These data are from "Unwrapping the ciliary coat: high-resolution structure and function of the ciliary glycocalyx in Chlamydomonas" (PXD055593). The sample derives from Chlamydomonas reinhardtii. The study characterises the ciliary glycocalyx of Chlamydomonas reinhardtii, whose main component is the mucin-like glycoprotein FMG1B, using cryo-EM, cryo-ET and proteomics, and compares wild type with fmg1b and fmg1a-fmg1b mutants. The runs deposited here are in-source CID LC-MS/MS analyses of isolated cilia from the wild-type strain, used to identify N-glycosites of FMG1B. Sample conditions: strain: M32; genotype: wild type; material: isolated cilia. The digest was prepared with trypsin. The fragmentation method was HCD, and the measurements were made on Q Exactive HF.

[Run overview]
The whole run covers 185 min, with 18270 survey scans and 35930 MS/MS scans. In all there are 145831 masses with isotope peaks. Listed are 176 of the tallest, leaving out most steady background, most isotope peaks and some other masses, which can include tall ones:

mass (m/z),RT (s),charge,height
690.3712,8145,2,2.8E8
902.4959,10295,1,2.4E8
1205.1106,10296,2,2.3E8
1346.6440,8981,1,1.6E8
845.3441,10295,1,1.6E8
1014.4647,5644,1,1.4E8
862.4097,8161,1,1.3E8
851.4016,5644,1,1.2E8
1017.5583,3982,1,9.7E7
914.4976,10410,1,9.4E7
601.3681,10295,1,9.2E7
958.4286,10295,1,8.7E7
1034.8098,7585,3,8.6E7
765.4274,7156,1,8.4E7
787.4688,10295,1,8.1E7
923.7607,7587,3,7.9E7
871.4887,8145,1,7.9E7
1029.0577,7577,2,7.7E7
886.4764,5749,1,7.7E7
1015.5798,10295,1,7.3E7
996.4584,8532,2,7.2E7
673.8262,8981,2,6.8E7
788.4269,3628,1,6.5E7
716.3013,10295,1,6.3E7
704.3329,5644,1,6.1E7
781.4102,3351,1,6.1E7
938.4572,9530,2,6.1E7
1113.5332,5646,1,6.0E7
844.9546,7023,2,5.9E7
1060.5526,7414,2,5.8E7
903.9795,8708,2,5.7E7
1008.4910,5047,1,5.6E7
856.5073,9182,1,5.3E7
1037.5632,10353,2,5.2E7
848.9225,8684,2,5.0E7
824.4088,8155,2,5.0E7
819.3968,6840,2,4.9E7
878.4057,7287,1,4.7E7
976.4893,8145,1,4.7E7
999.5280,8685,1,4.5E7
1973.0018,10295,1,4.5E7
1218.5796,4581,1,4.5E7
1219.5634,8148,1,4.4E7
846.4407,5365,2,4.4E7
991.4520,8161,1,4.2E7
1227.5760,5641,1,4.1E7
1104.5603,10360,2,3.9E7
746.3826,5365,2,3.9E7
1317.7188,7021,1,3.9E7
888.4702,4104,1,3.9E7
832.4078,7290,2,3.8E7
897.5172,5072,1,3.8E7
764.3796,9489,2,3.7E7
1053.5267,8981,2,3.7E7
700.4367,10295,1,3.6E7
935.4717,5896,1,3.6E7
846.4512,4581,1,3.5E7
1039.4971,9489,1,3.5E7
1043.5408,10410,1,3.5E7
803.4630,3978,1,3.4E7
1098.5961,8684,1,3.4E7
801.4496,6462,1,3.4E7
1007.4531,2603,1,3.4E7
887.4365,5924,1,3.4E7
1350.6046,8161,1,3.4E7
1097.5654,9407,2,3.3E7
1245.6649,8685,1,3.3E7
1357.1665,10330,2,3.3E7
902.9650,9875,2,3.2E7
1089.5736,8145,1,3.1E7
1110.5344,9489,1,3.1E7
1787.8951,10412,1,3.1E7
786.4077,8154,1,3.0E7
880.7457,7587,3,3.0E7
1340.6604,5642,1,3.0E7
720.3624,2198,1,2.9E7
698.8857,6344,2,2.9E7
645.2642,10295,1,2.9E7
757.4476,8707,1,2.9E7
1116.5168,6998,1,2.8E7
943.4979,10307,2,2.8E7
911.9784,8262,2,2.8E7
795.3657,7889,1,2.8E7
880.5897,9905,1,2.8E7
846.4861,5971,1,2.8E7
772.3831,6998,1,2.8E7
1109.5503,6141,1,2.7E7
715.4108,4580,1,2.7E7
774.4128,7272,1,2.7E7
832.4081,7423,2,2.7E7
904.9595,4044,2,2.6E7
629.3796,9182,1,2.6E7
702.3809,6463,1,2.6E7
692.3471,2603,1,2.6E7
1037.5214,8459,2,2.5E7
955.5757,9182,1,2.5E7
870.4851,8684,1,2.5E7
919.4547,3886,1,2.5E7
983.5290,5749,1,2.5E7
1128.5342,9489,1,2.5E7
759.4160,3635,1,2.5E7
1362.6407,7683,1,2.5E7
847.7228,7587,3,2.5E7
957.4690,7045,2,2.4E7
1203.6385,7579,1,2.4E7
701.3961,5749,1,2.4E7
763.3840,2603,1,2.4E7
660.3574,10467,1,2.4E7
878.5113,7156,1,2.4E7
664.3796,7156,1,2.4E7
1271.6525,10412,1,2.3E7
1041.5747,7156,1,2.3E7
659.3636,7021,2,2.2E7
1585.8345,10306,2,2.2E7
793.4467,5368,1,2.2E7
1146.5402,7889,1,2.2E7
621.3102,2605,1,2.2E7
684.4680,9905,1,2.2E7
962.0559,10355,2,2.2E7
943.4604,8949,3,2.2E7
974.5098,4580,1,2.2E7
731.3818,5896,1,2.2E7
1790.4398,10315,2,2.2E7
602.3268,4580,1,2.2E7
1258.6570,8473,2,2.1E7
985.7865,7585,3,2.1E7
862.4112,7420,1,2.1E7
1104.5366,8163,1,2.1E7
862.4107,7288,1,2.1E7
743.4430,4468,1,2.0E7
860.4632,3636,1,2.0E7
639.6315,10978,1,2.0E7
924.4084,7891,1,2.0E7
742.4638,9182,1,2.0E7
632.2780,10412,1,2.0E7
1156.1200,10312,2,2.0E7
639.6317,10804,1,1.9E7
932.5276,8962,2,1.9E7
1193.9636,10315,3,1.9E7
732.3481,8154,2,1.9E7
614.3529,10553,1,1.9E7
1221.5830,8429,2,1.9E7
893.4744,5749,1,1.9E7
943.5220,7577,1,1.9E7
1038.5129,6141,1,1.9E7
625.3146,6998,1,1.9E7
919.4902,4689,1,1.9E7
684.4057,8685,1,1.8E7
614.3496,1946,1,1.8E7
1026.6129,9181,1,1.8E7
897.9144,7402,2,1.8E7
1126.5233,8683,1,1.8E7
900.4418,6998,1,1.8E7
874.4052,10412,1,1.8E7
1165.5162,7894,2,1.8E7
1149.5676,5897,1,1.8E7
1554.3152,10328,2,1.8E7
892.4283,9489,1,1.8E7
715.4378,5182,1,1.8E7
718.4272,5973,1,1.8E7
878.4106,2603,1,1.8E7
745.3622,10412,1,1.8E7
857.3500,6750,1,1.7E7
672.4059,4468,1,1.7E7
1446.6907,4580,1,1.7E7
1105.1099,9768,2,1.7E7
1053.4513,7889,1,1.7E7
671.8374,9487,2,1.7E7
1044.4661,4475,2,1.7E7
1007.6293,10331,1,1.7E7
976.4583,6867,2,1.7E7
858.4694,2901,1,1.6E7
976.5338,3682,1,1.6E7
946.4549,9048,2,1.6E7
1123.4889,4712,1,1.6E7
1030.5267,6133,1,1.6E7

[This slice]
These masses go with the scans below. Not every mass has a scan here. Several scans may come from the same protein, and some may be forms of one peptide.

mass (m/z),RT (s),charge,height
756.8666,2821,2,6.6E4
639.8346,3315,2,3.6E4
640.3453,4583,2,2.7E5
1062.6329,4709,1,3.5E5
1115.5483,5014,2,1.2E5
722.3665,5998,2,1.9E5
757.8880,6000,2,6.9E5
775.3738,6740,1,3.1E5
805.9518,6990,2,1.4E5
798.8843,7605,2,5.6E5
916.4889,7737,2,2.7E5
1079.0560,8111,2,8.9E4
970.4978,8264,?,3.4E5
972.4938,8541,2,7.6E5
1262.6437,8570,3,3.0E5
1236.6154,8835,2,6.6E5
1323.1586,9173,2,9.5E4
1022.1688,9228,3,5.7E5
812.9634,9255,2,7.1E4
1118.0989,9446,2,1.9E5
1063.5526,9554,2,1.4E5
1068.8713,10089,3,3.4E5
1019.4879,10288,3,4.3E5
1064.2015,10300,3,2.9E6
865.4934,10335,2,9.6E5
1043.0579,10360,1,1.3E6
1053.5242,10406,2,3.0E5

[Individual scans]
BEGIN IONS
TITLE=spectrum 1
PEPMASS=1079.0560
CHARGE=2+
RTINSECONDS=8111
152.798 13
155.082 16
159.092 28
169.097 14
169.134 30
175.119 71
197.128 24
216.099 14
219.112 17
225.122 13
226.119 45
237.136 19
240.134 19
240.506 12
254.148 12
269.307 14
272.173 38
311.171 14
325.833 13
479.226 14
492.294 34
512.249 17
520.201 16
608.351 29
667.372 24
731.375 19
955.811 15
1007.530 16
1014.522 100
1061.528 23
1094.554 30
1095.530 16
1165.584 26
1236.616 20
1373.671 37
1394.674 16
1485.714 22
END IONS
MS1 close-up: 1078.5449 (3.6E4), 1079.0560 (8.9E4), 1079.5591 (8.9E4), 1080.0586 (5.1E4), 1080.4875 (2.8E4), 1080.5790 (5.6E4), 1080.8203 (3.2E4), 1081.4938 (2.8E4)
Fragment ions: 175.119 y1 +R, 492.294 y4 +AFV, 1007.530 y9, 1094.554 y10 +S, 1165.584 y11 +A, 1236.616 y12 +A, 1373.671 y13 +H, 1014.522 y20++, 225.122 b2-H2O, 216.099 internal ASG
Matches:
* ELNTGVAVHAASGELTDAFVR	good
From: E1 ubiquitin-activating enzyme (CHLRE_09g386400v5, A8J1C1)

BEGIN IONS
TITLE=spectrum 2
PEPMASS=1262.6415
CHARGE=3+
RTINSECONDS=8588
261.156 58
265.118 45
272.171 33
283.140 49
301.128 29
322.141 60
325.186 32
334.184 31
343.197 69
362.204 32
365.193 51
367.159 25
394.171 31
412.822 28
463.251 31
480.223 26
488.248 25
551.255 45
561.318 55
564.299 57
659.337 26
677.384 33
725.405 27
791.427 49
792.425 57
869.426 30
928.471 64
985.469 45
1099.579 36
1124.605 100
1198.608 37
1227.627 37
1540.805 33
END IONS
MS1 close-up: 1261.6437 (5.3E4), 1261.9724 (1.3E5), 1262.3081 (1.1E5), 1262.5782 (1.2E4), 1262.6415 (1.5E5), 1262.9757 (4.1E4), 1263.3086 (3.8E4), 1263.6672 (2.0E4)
Fragment ions: 261.156 y2 +NK, 362.204 y3 +T, 463.251 y4 +T, 564.299 y5 +T, 677.384 y6 +L, 791.427 y7 +N, 1124.605 y10 +PVH, 343.197 b3 +LQT, 325.186 b3-H2O, 488.248 b4-H2O, 659.337 b6-NH3, 265.118 internal TY, 283.140 internal PNA, 301.128 internal HY, 322.141 internal TYG, 365.193 internal NIH, 480.223 internal DNIH, 561.318 internal PVHNL, 792.425 y7 iso1
Matches:
* LQTYGLADNIHYTIGPNAATEASWAPVHNLTTTNK isolated at M+3	fair
* LQTYGLADN(deam)IHYTIGPNAATEASWAPVHNLTTTNK isolated at M+2	speculative
* LQTYGLADNIHYTIGPN(deam)AATEASWAPVHNLTTTNK isolated at M+2	speculative
The 1 Da shift has two readings: isotope or deamidation.
From: Uncharacterized protein (CHLRE_13g573500v5, A8HSW0)

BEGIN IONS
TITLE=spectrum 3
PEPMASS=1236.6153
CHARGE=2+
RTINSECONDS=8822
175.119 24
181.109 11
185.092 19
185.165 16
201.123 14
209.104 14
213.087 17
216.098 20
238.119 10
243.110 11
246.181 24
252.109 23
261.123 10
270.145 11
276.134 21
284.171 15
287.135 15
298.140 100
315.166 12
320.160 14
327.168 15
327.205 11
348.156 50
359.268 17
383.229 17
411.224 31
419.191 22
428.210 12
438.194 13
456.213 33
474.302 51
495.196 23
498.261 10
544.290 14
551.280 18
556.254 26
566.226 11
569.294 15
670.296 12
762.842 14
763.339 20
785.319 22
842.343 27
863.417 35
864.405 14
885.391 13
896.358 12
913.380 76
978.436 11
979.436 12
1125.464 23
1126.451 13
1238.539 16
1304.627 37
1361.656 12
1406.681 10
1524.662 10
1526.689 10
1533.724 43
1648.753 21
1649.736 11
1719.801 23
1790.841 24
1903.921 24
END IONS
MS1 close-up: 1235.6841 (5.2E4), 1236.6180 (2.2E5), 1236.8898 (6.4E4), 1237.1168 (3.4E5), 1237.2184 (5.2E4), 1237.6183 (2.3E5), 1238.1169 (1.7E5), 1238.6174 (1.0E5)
Fragment ions: 246.181 y2 +VK, 359.268 y3 +L, 185.092 b2 +(ac)-AA, 348.156 b3 +Y, 419.191 b4 +A, 556.254 b5 +H, 670.296 b6 +N, 785.319 b7 +D, 842.343 b8 +G, 913.380 b9 +A, 1125.464 b11 +PD, 1238.539 b12 +I, 1524.662 b15 +SQA, 762.842 b15++, 896.358 b9-NH3, 320.160 a3, 885.391 a9, 287.135 internal SQA, 315.166 internal NTV, 763.339 b15++ iso1
Matches:
* (ac)-AAYAHNDGAPDISQAFQNTVLVK	firm
From: Uncharacterized protein (CHLRE_13g573500v5, A8HSW0)

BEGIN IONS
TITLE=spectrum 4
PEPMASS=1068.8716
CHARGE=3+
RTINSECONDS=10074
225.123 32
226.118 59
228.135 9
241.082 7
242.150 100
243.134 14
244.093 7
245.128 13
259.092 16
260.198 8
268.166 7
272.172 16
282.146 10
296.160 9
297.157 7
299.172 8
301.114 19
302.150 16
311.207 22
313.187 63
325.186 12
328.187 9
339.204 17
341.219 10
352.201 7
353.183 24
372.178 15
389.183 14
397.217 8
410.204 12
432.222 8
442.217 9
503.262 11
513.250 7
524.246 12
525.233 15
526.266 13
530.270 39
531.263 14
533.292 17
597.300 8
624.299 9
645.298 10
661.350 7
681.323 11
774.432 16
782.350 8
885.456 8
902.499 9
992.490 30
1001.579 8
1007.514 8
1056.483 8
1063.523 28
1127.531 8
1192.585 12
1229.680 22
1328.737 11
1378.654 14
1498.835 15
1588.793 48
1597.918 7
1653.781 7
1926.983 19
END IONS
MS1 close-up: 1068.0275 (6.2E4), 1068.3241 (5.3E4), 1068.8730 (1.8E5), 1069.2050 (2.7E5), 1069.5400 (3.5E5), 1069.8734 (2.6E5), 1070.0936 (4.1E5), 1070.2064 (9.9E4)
Fragment ions: 1056.483 y9, 1127.531 y10 +A, 242.150 b2 +LQ, 313.187 b3 +A, 302.150 y3-NH3, 530.270 y5-CH4SO, 645.298 y6-CH4SO, 782.350 y7-CH4SO, 992.490 y9-CH4SO, 1063.523 y10-CH4SO, 1378.654 y12-CH4SO, 1588.793 y14-CH4SO, 1926.983 y18-CH4SO, 225.123 b2-NH3, 296.160 b3-NH3, 226.118 internal APG, 297.157 internal AAPG, 339.204 internal PGAL, 372.178 internal LEE, 389.183 internal PFGS, 526.266 internal PLWE, 597.300 internal PLWEA
Matches:
* LQALEEPFGSAAPGALPLWEAPLHDM(ox)QSGR	tentative
From: Cilia- and flagella-associated protein 44 (CFAP44, A8J1V4), if the peptide is right

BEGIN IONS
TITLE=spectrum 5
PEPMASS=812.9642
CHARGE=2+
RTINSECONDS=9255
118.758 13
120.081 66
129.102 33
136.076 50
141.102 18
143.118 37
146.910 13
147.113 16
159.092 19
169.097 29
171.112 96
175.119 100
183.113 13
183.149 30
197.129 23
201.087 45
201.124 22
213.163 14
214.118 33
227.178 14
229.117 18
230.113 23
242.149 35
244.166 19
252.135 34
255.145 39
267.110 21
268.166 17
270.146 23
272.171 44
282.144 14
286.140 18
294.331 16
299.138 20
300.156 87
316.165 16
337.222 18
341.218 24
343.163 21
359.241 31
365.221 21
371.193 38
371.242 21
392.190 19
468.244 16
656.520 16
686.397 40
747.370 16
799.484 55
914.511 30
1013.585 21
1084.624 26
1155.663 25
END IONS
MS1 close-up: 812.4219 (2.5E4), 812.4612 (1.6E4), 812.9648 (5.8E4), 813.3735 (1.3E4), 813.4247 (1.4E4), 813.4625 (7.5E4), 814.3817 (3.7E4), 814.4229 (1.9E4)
Fragment ions: 175.119 y1 +R, 272.171 y2 +P, 371.242 y3 +V, 686.397 y6 +PAF, 799.484 y7 +I, 914.511 y8 +D, 1013.585 y9 +V, 1084.624 y10 +A, 1155.663 y11 +A, 171.112 b2 +VA, 300.156 b3 +E, 255.145 y2-NH3, 282.144 b3-H2O, 143.118 a2, 141.102 internal PA-CO, 169.097 internal PA, 197.129 internal VP, 201.087 internal AE, 201.124 internal EV-CO, 214.118 internal AAA, 229.117 internal EV, 242.149 internal VAA, 286.140 internal AVD, 316.165 internal PAF, 371.193 internal AEVA, 120.081 immonium F
Matches:
* VAEVAAAVDIPAFVPR	firm
From: E1 ubiquitin-activating enzyme (CHLRE_09g386400v5, A8J1C1)

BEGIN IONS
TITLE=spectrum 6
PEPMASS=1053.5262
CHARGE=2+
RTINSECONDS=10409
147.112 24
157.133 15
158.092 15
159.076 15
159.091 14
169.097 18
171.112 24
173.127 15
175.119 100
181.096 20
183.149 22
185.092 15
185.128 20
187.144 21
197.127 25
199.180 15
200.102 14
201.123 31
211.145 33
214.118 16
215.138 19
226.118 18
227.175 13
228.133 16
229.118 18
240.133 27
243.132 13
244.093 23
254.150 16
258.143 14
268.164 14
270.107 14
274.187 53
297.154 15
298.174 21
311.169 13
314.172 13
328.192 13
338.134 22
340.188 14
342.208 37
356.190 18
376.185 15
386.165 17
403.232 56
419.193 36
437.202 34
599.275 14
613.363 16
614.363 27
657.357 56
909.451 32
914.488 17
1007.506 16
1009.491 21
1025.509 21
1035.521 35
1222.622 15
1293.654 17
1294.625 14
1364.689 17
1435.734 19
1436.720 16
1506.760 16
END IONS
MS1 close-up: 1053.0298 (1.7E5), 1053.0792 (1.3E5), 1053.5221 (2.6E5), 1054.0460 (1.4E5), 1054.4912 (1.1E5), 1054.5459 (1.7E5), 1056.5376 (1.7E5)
Fragment ions: 175.119 y1 +R, 909.451 y8, 1222.622 y11 +VVD, 1293.654 y12 +A, 1364.689 y13 +A, 1435.734 y14 +A, 1506.760 y15 +A, 244.093 b3 +DAG, 386.165 b5 +AA, 599.275 b8 +AAA, 158.092 y1-NH3, 159.076 a2, 200.102 internal AGA, 214.118 internal AAA, 314.172 internal VVD, 159.091 immonium W
Matches:
* DAGAAAAAAAAAVVDTWSGFVGR isolated at M+1	good
From: Dynein heavy chain (CHLRE_01g021950v5, A0A2K3E6A9)

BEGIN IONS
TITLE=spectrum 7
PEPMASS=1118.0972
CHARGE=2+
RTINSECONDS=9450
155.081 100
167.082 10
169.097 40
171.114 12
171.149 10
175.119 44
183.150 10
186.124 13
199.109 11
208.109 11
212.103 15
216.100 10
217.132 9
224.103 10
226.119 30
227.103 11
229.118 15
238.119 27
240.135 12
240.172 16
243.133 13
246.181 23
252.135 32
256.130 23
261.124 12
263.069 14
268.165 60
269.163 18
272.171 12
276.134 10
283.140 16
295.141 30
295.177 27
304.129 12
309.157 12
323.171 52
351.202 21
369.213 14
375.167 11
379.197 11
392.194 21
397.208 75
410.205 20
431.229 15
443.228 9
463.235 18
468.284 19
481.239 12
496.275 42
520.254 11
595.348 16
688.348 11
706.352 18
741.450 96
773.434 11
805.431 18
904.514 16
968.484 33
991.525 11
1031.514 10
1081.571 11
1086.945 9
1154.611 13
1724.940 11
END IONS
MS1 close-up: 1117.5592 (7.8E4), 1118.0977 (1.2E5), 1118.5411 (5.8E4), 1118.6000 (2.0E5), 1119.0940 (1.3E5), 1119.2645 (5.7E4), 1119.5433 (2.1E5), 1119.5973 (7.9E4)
Fragment ions: 246.181 y2 +VK, 741.450 y7, 904.514 y8 +Y, 1154.611 y10 +YS, 155.081 b2 +PG, 252.135 b3 +P, 323.171 b4 +A, 410.205 b5 +S, 481.239 b6 +A, 706.352 b9 +GPA, 968.484 b11 +VY, 1081.571 b12 +I, 392.194 b5-H2O, 463.235 b6-H2O, 520.254 b7-H2O, 688.348 b9-H2O, 295.177 a4, 216.100 internal SAG, 226.119 internal GPA, 238.119 internal PAS-H2O, 256.130 internal PAS, 268.165 internal PAV, 397.208 internal PGLE, 431.229 internal PAVY, 496.275 internal PGLEV, 595.348 internal PGLEVV
Matches:
* PGPASAGPAVYIYSYPGLEVVK	firm
From: Cilia- and flagella-associated protein 44 (CFAP44, A8J1V4)

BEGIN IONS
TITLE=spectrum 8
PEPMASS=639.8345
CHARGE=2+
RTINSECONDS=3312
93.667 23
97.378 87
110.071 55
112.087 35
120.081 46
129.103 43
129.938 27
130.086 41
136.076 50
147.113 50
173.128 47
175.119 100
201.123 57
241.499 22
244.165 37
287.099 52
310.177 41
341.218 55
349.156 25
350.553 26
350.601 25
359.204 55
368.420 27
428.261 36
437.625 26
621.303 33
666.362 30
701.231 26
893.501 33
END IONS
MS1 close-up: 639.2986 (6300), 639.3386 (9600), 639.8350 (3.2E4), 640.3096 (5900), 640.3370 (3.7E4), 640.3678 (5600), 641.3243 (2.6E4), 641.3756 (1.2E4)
Fragment ions: 175.119 y1 +R, 359.204 y3 +PS, 666.362 y6 +AVH, 893.501 y9 +GAV, 287.099 b4, 341.218 internal AVAV, 110.071 immonium H, 112.087 immonium R-NH3
Matches:
* DGGGVGAVAVHPSR	fair
From: Cilia- and flagella-associated protein 44 (CFAP44, A8J1V4), if the peptide is right

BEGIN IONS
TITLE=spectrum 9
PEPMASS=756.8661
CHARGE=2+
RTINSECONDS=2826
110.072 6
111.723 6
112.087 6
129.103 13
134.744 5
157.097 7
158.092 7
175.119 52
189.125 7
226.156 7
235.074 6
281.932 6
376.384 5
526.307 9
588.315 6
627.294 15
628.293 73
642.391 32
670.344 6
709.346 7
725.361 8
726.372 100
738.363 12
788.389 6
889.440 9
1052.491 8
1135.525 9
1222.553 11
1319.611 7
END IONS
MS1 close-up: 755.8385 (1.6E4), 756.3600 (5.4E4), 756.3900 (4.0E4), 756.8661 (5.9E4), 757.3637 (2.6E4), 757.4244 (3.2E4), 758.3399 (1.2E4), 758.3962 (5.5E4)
Fragment ions: 175.119 y1 +R, 588.315 y5, 788.389 y7 +EA, 889.440 y8 +T, 1052.491 y9 +Y, 226.156 b2 +KP, 158.092 y1-NH3, 1319.611 b12-H2O, 112.087 immonium R-NH3
Matches:
* KPSM(ox)YTEANVAER isolated at M+1	firm
From: Uncharacterized protein (CHLRE_13g573500v5, A8HSW0)

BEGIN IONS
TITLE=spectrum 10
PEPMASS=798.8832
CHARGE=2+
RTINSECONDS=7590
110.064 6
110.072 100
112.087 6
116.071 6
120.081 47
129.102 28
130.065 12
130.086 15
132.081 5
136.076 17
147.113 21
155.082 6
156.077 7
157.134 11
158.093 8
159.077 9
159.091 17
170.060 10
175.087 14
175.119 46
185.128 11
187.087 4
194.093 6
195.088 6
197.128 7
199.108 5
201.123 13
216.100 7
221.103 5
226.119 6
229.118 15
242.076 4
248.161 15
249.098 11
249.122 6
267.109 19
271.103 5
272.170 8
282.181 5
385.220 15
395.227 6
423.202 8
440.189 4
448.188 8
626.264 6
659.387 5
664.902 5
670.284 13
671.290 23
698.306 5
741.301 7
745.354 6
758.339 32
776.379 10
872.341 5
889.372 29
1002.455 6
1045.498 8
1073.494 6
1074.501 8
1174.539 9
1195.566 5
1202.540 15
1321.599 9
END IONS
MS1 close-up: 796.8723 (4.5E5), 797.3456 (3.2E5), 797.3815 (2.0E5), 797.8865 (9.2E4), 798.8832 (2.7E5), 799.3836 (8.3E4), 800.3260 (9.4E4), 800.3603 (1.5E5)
Fragment ions: 147.113 y1 +K, 248.161 y2 +T, 395.227 y3 +F, 385.220 b3 +RLD, 758.339 b6 +EED, 889.372 b7 +M, 1002.455 b8 +I, 1073.494 b9 +A, 1202.540 b10 +E, 129.102 y1-H2O, 130.086 y1-NH3, 741.301 b6-NH3, 872.341 b7-NH3, 1045.498 a9, 1174.539 a10, 112.087 immonium R-NH3, 120.081 immonium F
Matches:
* RLDEEDMIAEFTK	firm
From: Cilia- and flagella-associated protein 44 (CFAP44, A8J1V4)

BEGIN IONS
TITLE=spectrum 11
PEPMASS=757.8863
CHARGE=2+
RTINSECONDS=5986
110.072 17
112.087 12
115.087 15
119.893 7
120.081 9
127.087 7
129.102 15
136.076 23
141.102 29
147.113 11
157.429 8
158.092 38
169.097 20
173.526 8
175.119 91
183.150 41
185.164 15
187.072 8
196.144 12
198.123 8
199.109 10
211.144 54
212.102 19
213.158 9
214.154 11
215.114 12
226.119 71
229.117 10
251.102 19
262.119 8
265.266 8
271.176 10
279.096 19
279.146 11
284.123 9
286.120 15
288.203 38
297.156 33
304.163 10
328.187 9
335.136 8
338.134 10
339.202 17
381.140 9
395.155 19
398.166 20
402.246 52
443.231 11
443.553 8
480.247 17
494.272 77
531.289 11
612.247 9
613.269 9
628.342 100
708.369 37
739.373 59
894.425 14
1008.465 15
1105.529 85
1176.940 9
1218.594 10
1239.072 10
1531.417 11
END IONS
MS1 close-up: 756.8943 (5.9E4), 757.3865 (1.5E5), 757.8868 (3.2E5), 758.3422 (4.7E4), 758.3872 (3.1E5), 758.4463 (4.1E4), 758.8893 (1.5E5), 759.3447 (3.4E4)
Fragment ions: 175.119 y1 +R, 494.272 y4 +VGY, 708.369 y6 +VD, 894.425 y8 +AD, 1008.465 y9 +N, 1105.529 y10 +P, 169.097 b2 +AP, 297.156 b3 +Q, 158.092 y1-NH3, 279.146 b3-H2O, 141.102 a2, 339.202 internal PQL, 398.166 internal PNAD, 112.087 immonium R-NH3, 136.076 immonium Y
Matches:
* APQLPNADVDVGYR	firm
From: VWFA domain-containing protein (CHLRE_08g364300v5, A0A2K3DGS4)

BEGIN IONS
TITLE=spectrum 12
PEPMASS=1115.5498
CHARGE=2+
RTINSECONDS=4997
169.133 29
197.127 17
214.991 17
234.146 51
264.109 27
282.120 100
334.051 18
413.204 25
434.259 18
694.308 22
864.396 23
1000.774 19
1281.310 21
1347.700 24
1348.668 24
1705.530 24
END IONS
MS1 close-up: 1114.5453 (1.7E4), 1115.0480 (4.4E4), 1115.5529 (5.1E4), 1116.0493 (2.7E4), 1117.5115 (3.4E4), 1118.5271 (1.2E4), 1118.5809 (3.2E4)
Fragment ions: 234.146 y2 +SK, 434.259 y4 +SI, 1347.700 y15, 282.120 b3 +SGH, 694.308 b7, 264.109 b3-H2O, 864.396 b9-H2O, 169.133 internal PV-CO, 197.127 internal PV, 413.204 internal PVTD
Matches:
* SGHPVTDSTPPGGGAGTATFSISK isolated at M+1	tentative
From: VWFA domain-containing protein (CHLRE_08g364300v5, A0A2K3DGS4), if the peptide is right

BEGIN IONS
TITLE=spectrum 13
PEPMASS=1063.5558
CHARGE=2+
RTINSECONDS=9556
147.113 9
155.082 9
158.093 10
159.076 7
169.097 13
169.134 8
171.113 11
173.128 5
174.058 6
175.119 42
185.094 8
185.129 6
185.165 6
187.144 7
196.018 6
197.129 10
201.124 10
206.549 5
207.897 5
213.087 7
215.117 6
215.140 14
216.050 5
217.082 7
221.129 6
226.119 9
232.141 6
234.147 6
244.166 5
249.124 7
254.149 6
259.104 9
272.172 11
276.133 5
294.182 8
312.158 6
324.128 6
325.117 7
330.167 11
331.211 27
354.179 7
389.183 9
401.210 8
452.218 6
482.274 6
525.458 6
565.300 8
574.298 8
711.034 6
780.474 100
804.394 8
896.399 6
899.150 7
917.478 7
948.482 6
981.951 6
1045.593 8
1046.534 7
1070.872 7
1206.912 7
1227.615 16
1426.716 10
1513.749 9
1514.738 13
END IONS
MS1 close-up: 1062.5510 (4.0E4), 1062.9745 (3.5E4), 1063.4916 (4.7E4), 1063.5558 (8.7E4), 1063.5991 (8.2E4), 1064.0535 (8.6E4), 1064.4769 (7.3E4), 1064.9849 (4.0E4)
Fragment ions: 175.119 y1 +R, 232.141 y2 +G, 331.211 y3 +V, 574.298 y5 +QD, 804.394 y7 +TE, 917.478 y8 +L, 1227.615 y10 +FY, 1426.716 y12 +AQ, 1513.749 y13 +S, 171.113 b2 +VA, 1046.534 b10, 158.093 y1-NH3, 215.117 y2-NH3, 312.158 internal LTD-H2O, 330.167 internal LTD
Matches:
* VALTDLSAQFYLTEQDVGR	good
From: E1 ubiquitin-activating enzyme (CHLRE_09g386400v5, A8J1C1)

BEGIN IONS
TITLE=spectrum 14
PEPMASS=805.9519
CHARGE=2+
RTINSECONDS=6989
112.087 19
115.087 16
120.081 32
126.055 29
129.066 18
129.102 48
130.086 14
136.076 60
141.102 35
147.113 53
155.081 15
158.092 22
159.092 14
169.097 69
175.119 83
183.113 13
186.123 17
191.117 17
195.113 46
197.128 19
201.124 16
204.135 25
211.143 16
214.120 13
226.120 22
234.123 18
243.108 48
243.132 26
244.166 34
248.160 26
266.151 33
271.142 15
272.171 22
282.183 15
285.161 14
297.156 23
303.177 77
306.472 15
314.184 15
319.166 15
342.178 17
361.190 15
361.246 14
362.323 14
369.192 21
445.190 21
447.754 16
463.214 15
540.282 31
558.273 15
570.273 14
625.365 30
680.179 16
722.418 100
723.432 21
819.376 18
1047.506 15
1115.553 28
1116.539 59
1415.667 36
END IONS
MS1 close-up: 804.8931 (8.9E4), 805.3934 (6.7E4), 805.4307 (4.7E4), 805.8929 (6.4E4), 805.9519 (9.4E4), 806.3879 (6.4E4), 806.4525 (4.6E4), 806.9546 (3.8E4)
Fragment ions: 147.113 y1 +K, 204.135 y2 +G, 625.365 y7, 722.418 y8 +P, 129.066 b2 +AG, 243.108 b3 +N, 342.178 b4 +V, 129.102 y1-H2O, 130.086 y1-NH3, 186.123 y2-H2O, 314.184 a4, 226.120 internal PAG, 266.151 internal PPA, 271.142 internal GNV, 282.183 internal ALP, 136.076 immonium Y
Matches:
* AGNVYTVALPPAGPVGK	fair
From: Cilia- and flagella-associated protein 44 (CFAP44, A8J1V4), if the peptide is right

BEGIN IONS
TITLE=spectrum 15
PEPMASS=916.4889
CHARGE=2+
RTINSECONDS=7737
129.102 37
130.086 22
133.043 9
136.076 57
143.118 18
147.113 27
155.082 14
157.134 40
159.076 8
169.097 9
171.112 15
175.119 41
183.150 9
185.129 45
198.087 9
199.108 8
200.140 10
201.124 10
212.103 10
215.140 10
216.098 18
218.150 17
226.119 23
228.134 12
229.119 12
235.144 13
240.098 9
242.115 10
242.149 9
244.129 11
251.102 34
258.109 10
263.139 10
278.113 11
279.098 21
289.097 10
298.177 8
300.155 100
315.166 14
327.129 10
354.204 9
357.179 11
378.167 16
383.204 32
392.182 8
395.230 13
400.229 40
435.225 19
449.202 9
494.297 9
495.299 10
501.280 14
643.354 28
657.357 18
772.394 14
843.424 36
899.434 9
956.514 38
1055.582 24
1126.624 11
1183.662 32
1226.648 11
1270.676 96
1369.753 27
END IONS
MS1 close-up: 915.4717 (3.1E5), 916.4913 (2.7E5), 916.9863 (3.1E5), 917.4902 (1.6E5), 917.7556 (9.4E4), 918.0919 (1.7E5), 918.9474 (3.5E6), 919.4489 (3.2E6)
Fragment ions: 175.119 y1 +R, 400.229 y3 +PQ, 501.280 y4 +T, 643.354 y6 +AA, 772.394 y7 +E, 843.424 y8 +A, 956.514 y9 +L, 1055.582 y10 +V, 1126.624 y11 +A, 1270.676 y13 +SG, 1369.753 y14 +V, 185.129 b2 +AL, 300.155 b3 +D, 383.204 y3-NH3, 157.134 a2, 143.118 internal AV-CO, 171.112 internal AV, 198.087 internal SGA-H2O, 199.108 internal TP, 201.124 internal LD-CO, 216.098 internal SGA, 226.119 internal PQ, 228.134 internal GAV, 229.119 internal LD, 235.144 internal YV-CO, 244.129 internal VSG, 251.102 internal DY-CO, 263.139 internal YV, 279.098 internal DY, 315.166 internal VSGA, 378.167 internal DYV, 392.182 internal LDY, 136.076 immonium Y
Matches:
* ALDYVSGAVLAEAATPQR	firm
From: Cilia- and flagella-associated protein 44 (CFAP44, A8J1V4)

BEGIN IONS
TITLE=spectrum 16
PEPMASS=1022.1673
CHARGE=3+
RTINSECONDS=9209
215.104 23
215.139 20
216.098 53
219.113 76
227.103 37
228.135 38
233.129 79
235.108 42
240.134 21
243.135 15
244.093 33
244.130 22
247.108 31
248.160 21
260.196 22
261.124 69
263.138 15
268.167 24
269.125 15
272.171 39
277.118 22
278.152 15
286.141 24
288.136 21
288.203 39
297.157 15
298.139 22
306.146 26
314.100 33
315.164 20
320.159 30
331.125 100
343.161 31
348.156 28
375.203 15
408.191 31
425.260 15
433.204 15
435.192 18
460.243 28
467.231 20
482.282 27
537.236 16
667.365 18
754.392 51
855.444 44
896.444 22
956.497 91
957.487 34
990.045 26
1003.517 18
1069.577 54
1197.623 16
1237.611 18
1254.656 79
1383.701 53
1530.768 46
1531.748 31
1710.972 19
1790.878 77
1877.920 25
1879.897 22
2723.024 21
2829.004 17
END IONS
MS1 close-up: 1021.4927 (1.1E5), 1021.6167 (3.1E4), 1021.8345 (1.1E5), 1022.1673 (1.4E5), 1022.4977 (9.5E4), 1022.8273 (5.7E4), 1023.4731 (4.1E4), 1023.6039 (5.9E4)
Fragment ions: 288.203 y2 +IR, 425.260 y3 +H, 482.282 y4 +G, 667.365 y6 +GQ, 754.392 y7 +S, 855.444 y8 +T, 956.497 y9 +T, 1069.577 y10 +L, 1197.623 y11 +Q, 1254.656 y12 +G, 1383.701 y13 +E, 1530.768 y14 +F, 1790.878 y16 +PY, 1877.920 y17 +S, 219.113 b2 +AF, 306.146 b3 +S, 288.136 b3-H2O, 278.152 a3, 215.104 internal DV, 215.139 internal LT, 216.098 internal SQ, 228.135 internal GVA, 233.129 internal PY-CO, 235.108 internal FS, 244.093 internal QD, 261.124 internal PY, 263.138 internal VY, 277.118 internal FE, 320.159 internal VYG, 331.125 internal SQD, 343.161 internal QDV, 348.156 internal SPY, 375.203 internal GVAF, 408.191 internal PYF, 537.236 internal PYFE
Matches:
* AFSQDVYGVAFSPYFEGQLTTSGQGHIR isolated at M+2	good
From: Cilia- and flagella-associated protein 44 (CFAP44, A8J1V4)

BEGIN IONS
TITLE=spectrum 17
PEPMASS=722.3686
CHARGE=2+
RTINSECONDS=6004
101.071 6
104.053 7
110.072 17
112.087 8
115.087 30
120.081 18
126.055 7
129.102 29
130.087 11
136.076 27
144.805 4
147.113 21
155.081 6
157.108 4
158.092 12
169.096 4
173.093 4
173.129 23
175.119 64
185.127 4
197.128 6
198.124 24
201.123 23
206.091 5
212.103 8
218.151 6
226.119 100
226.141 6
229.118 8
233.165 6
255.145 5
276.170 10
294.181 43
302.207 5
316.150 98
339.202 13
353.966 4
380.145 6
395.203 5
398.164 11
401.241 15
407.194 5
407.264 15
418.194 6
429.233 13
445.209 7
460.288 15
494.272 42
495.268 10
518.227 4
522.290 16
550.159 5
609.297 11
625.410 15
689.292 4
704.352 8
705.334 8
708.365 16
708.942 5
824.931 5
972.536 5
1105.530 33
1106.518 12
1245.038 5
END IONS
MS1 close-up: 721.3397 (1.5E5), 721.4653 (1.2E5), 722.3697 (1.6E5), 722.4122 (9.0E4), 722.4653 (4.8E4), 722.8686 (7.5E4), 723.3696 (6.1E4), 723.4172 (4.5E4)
Compared with scan 11, the neutral mass is about 71.04 Da lighter. The two peak together, so the shorter may have broken off the longer in the ion source. Shared peaks include scan 11's y1, y4, y6 and y10. Moved by the same mass: that scan's b3 to 226.119 (b2 here).
Fragment ions: 175.119 y1 +R, 395.203 y3 +GY, 494.272 y4 +V, 609.297 y5 +D, 708.365 y6 +V, 1105.530 y10, 226.119 b2 +PQ, 339.202 b3 +L, 157.108 y1-H2O, 158.092 y1-NH3, 198.124 a2, 398.164 internal PNAD, 101.071 immonium Q, 112.087 immonium R-NH3, 136.076 immonium Y
Matches:
* PQLPNADVDVGYR	firm
From: VWFA domain-containing protein (CHLRE_08g364300v5, A0A2K3DGS4)

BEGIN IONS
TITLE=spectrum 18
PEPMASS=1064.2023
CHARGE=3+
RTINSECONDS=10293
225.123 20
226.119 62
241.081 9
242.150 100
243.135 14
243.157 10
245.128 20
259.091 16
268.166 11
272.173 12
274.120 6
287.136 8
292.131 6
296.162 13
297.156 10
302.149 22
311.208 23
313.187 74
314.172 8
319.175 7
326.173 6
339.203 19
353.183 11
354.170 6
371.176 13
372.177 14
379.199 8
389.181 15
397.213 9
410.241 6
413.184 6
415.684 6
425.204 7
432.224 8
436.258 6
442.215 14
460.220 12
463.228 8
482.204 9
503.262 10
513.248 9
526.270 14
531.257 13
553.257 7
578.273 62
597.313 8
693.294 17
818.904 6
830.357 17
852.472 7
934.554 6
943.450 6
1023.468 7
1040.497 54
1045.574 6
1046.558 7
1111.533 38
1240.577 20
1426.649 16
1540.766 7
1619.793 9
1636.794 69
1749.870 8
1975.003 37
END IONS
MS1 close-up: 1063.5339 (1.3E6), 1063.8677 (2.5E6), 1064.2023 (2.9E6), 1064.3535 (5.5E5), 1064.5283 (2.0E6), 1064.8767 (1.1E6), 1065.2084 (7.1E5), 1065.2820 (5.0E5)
Fragment ions: 319.175 y3 +SGR, 578.273 y5 +MQ, 693.294 y6 +D, 830.357 y7 +H, 415.684 y7++, 943.450 y8 +L, 1040.497 y9 +P, 1111.533 y10 +A, 1240.577 y11 +E, 1426.649 y12 +W, 1636.794 y14 +PL, 818.904 y14++, 1749.870 y15 +L, 1975.003 y18 +PGA, 242.150 b2 +LQ, 313.187 b3 +A, 302.149 y3-NH3, 463.228 y8-H2O++, 1023.468 y9-NH3, 1619.793 y14-NH3, 225.123 b2-NH3, 296.162 b3-NH3, 226.119 internal APG, 241.081 internal EE-H2O, 243.135 internal LE, 245.128 internal PF, 259.091 internal EE, 274.120 internal FGS-H2O, 287.136 internal GSAA, 292.131 internal FGS, 297.156 internal AAPG, 314.172 internal ALE, 339.203 internal PGAL, 354.170 internal LEE-H2O, 372.177 internal LEE, 389.181 internal PFGS, 436.258 internal PGALP, 460.220 internal PFGSA, 526.270 internal PLWE, 531.257 internal PFGSAA
Matches:
* LQALEEPFGSAAPGALPLWEAPLHDMQSGR isolated at M+2	good
From: Cilia- and flagella-associated protein 44 (CFAP44, A8J1V4)

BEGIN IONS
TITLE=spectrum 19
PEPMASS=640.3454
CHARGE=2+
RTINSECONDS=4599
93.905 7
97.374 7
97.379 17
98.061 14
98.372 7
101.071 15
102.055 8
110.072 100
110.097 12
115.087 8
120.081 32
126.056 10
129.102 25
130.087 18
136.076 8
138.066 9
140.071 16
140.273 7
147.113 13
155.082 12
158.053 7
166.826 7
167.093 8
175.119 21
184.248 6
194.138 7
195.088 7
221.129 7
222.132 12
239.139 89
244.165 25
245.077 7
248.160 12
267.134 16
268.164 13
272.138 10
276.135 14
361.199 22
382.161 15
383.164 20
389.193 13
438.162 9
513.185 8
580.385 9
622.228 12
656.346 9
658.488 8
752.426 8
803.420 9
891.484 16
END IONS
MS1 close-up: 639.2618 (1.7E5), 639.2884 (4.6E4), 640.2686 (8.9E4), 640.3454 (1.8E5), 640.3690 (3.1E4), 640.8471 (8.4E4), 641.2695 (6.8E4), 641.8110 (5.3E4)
Fragment ions: 147.113 y1 +K, 248.160 y2 +T, 389.193 b4, 272.138 b6++ +PG, 656.346 b7 +L, 803.420 b8 +F, 129.102 y1-H2O, 130.087 y1-NH3, 361.199 a4, 268.164 internal PGL, 101.071 immonium Q, 110.072 immonium H, 120.081 immonium F
Matches:
* PPGHPGLFQTTK	good
From: Uncharacterized protein (CHLRE_13g573500v5, A8HSW0)

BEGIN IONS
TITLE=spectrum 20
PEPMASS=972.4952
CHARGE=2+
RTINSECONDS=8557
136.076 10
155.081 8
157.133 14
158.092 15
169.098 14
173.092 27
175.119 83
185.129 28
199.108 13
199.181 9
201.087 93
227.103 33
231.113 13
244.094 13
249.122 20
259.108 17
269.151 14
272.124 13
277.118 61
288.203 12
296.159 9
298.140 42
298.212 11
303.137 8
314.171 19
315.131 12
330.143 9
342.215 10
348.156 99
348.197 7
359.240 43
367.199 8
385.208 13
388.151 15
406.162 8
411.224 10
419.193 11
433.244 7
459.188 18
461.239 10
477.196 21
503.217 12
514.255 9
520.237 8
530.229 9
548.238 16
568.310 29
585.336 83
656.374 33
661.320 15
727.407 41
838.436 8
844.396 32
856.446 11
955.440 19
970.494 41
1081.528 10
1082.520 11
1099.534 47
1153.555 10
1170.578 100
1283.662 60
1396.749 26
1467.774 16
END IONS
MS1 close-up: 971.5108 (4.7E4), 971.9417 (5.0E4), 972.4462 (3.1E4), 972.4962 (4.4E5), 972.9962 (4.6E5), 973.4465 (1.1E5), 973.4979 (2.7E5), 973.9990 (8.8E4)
Fragment ions: 175.119 y1 +R, 288.203 y2 +L, 359.240 y3 +A, 585.336 y5 +PE, 656.374 y6 +A, 727.407 y7 +A, 856.446 y8 +E, 970.494 y9 +N, 1099.534 y10 +E, 1170.578 y11 +A, 1283.662 y12 +L, 1396.749 y13 +L, 1467.774 y14 +A, 201.087 b2 +AE, 348.156 b3 +F, 477.196 b4 +E, 548.238 b5 +A, 661.320 b6 +L, 158.092 y1-NH3, 342.215 y3-NH3, 568.310 y5-NH3, 838.436 y8-H2O, 1081.528 y10-H2O, 1082.520 y10-NH3, 1153.555 y11-NH3, 330.143 b3-H2O, 459.188 b4-H2O, 530.229 b5-H2O, 173.092 a2, 520.237 a5, 157.133 internal AL-CO, 169.098 internal AP, 185.129 internal AL, 199.108 internal PE-CO, 227.103 internal PE, 244.094 internal EN, 249.122 internal EF-CO, 259.108 internal EF-H2O, 272.124 internal EAA, 277.118 internal EF, 296.159 internal EAL-H2O, 298.140 internal APE, 298.212 internal ALL, 314.171 internal EAL, 315.131 internal AEN, 388.151 internal EFE-H2O, 406.162 internal EFE, 411.224 internal PEAL, 461.239 internal FEAL
Matches:
* AEFEALLAENEAAPEALR	firm
From: Cilia- and flagella-associated protein 44 (CFAP44, A8J1V4)

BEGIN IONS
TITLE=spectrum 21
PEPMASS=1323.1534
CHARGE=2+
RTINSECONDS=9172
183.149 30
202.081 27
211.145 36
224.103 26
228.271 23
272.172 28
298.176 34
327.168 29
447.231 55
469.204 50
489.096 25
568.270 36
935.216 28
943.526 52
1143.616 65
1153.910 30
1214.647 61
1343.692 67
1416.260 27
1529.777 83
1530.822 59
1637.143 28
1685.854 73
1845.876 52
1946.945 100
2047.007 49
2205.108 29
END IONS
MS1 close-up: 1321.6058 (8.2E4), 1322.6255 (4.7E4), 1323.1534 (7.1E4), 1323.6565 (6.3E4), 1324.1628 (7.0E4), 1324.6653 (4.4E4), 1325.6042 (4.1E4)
Fragment ions: 447.231 y4, 943.526 y10, 1143.616 y12 +AE, 1214.647 y13 +A, 1343.692 y14 +E, 1529.777 y15 +W, 1685.854 y17 +GV, 1845.876 y18 +C(cam), 1946.945 y19 +T, 211.145 b2 +LP, 298.176 b3 +S, 183.149 a2, 202.081 internal GSG
Matches:
* LPSGSGTVTC(cam)GVWEAAEGGGVLLGTNR	good
From: Cilia- and flagella-associated protein 44 (CFAP44, A8J1V4)

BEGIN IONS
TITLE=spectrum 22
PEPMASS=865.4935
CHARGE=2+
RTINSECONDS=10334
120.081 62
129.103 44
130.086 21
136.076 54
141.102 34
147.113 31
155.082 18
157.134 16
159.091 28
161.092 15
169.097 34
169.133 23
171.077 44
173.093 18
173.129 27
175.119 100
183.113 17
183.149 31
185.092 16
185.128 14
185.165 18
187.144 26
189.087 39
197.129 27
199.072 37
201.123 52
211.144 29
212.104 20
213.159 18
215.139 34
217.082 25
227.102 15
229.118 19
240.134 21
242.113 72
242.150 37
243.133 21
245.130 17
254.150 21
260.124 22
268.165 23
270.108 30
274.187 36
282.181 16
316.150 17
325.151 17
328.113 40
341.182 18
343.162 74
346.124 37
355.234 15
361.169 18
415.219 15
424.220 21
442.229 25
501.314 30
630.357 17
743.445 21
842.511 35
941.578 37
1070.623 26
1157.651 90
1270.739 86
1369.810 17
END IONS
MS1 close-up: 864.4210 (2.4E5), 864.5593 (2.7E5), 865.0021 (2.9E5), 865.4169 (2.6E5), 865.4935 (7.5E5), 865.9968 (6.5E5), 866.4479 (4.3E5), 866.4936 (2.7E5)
Fragment ions: 175.119 y1 +R, 274.187 y2 +V, 501.314 y4 +NL, 630.357 y5 +E, 743.445 y6 +I, 842.511 y7 +V, 941.578 y8 +V, 1070.623 y9 +E, 1157.651 y10 +S, 1270.739 y11 +I, 1369.810 y12 +V, 189.087 b2 +TS, 260.124 b3 +A, 361.169 b4 +T, 171.077 b2-H2O, 242.113 b3-H2O, 343.162 b4-H2O, 442.229 b5-H2O, 161.092 a2, 155.082 internal AT-H2O, 173.093 internal AT, 173.129 internal TV-CO, 183.113 internal TV-H2O, 185.165 internal VI-CO, 199.072 internal SE-H2O, 201.123 internal TV, 213.159 internal VI, 215.139 internal IE-CO, 217.082 internal SE, 229.118 internal EV, 243.133 internal IE, 316.150 internal SEV, 415.219 internal SEVV
Matches:
* TSATVISEVVIENLVR	firm
From: VWFA domain-containing protein (CHLRE_08g364300v5, A0A2K3DGS4)

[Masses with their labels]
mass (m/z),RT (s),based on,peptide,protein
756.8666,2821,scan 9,KPSM(ox)YTEANVAER isolated at M+1,Uncharacterized protein (A8HSW0)
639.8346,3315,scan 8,DGGGVGAVAVHPSR (uncertain),"CFAP44, if the peptide is right"
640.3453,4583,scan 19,PPGHPGLFQTTK,Uncharacterized protein (A8HSW0)
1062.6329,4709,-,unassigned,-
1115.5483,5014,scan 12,SGHPVTDSTPPGGGAGTATFSISK isolated at M+1 (uncertain),"VWFA domain-containing protein (A0A2K3DGS4), if the peptide is right"
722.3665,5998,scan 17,PQLPNADVDVGYR,VWFA domain-containing protein (A0A2K3DGS4)
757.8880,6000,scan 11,APQLPNADVDVGYR,VWFA domain-containing protein (A0A2K3DGS4)
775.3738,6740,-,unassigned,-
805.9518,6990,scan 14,AGNVYTVALPPAGPVGK (uncertain),"CFAP44, if the peptide is right"
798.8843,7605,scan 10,RLDEEDMIAEFTK,CFAP44
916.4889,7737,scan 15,ALDYVSGAVLAEAATPQR,CFAP44
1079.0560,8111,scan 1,ELNTGVAVHAASGELTDAFVR,E1 ubiquitin-activating enzyme (A8J1C1)
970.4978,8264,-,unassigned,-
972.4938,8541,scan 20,AEFEALLAENEAAPEALR,CFAP44
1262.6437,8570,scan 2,LQTYGLADNIHYTIGPNAATEASWAPVHNLTTTNK isolated at M+3 (uncertain),Uncharacterized protein (A8HSW0)
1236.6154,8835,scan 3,(ac)-AAYAHNDGAPDISQAFQNTVLVK,Uncharacterized protein (A8HSW0)
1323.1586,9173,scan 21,LPSGSGTVTC(cam)GVWEAAEGGGVLLGTNR,CFAP44
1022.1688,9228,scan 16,AFSQDVYGVAFSPYFEGQLTTSGQGHIR isolated at M+2,CFAP44
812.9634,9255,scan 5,VAEVAAAVDIPAFVPR,E1 ubiquitin-activating enzyme (A8J1C1)
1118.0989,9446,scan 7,PGPASAGPAVYIYSYPGLEVVK,CFAP44
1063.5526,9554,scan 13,VALTDLSAQFYLTEQDVGR,E1 ubiquitin-activating enzyme (A8J1C1)
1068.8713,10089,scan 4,LQALEEPFGSAAPGALPLWEAPLHDM(ox)QSGR (uncertain),"CFAP44, if the peptide is right"
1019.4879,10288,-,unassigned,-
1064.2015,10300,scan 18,LQALEEPFGSAAPGALPLWEAPLHDMQSGR isolated at M+2,CFAP44
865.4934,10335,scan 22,TSATVISEVVIENLVR,VWFA domain-containing protein (A0A2K3DGS4)
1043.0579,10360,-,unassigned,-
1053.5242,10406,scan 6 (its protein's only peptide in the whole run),DAGAAAAAAAAAVVDTWSGFVGR isolated at M+1,Dynein heavy chain (A0A2K3E6A9) (rests on one peptide)

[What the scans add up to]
- Scans 1, 5 and 13: 3 peptides of E1 ubiquitin-activating enzyme (CHLRE_09g386400v5, A8J1C1). These scans cover residues 93-111, 123-143 and 791-806 of its 1061 residues.
- Scans 2, 3, 9 and 19: 4 peptides of Uncharacterized protein (CHLRE_13g573500v5, A8HSW0). These scans cover residues 2-24, 58-69 and 87-134 of its 235 residues.
- Scans 7, 10, 15, 16, 18, 20 and 21: 7 peptides of Cilia- and flagella-associated protein 44 (CFAP44, A8J1V4). These scans cover residues 89-110, 160-187, 389-406, 512-538, 727-756, 855-872 and 1484-1496 of its 1764 residues. Scans 4, 8 and 14 may belong here too.
- Scans 11, 17 and 22: 3 peptides of VWFA domain-containing protein (CHLRE_08g364300v5, A0A2K3DGS4). These scans cover residues 109-124 and 265-278 of its 770 residues. Scan 12 may belong here too.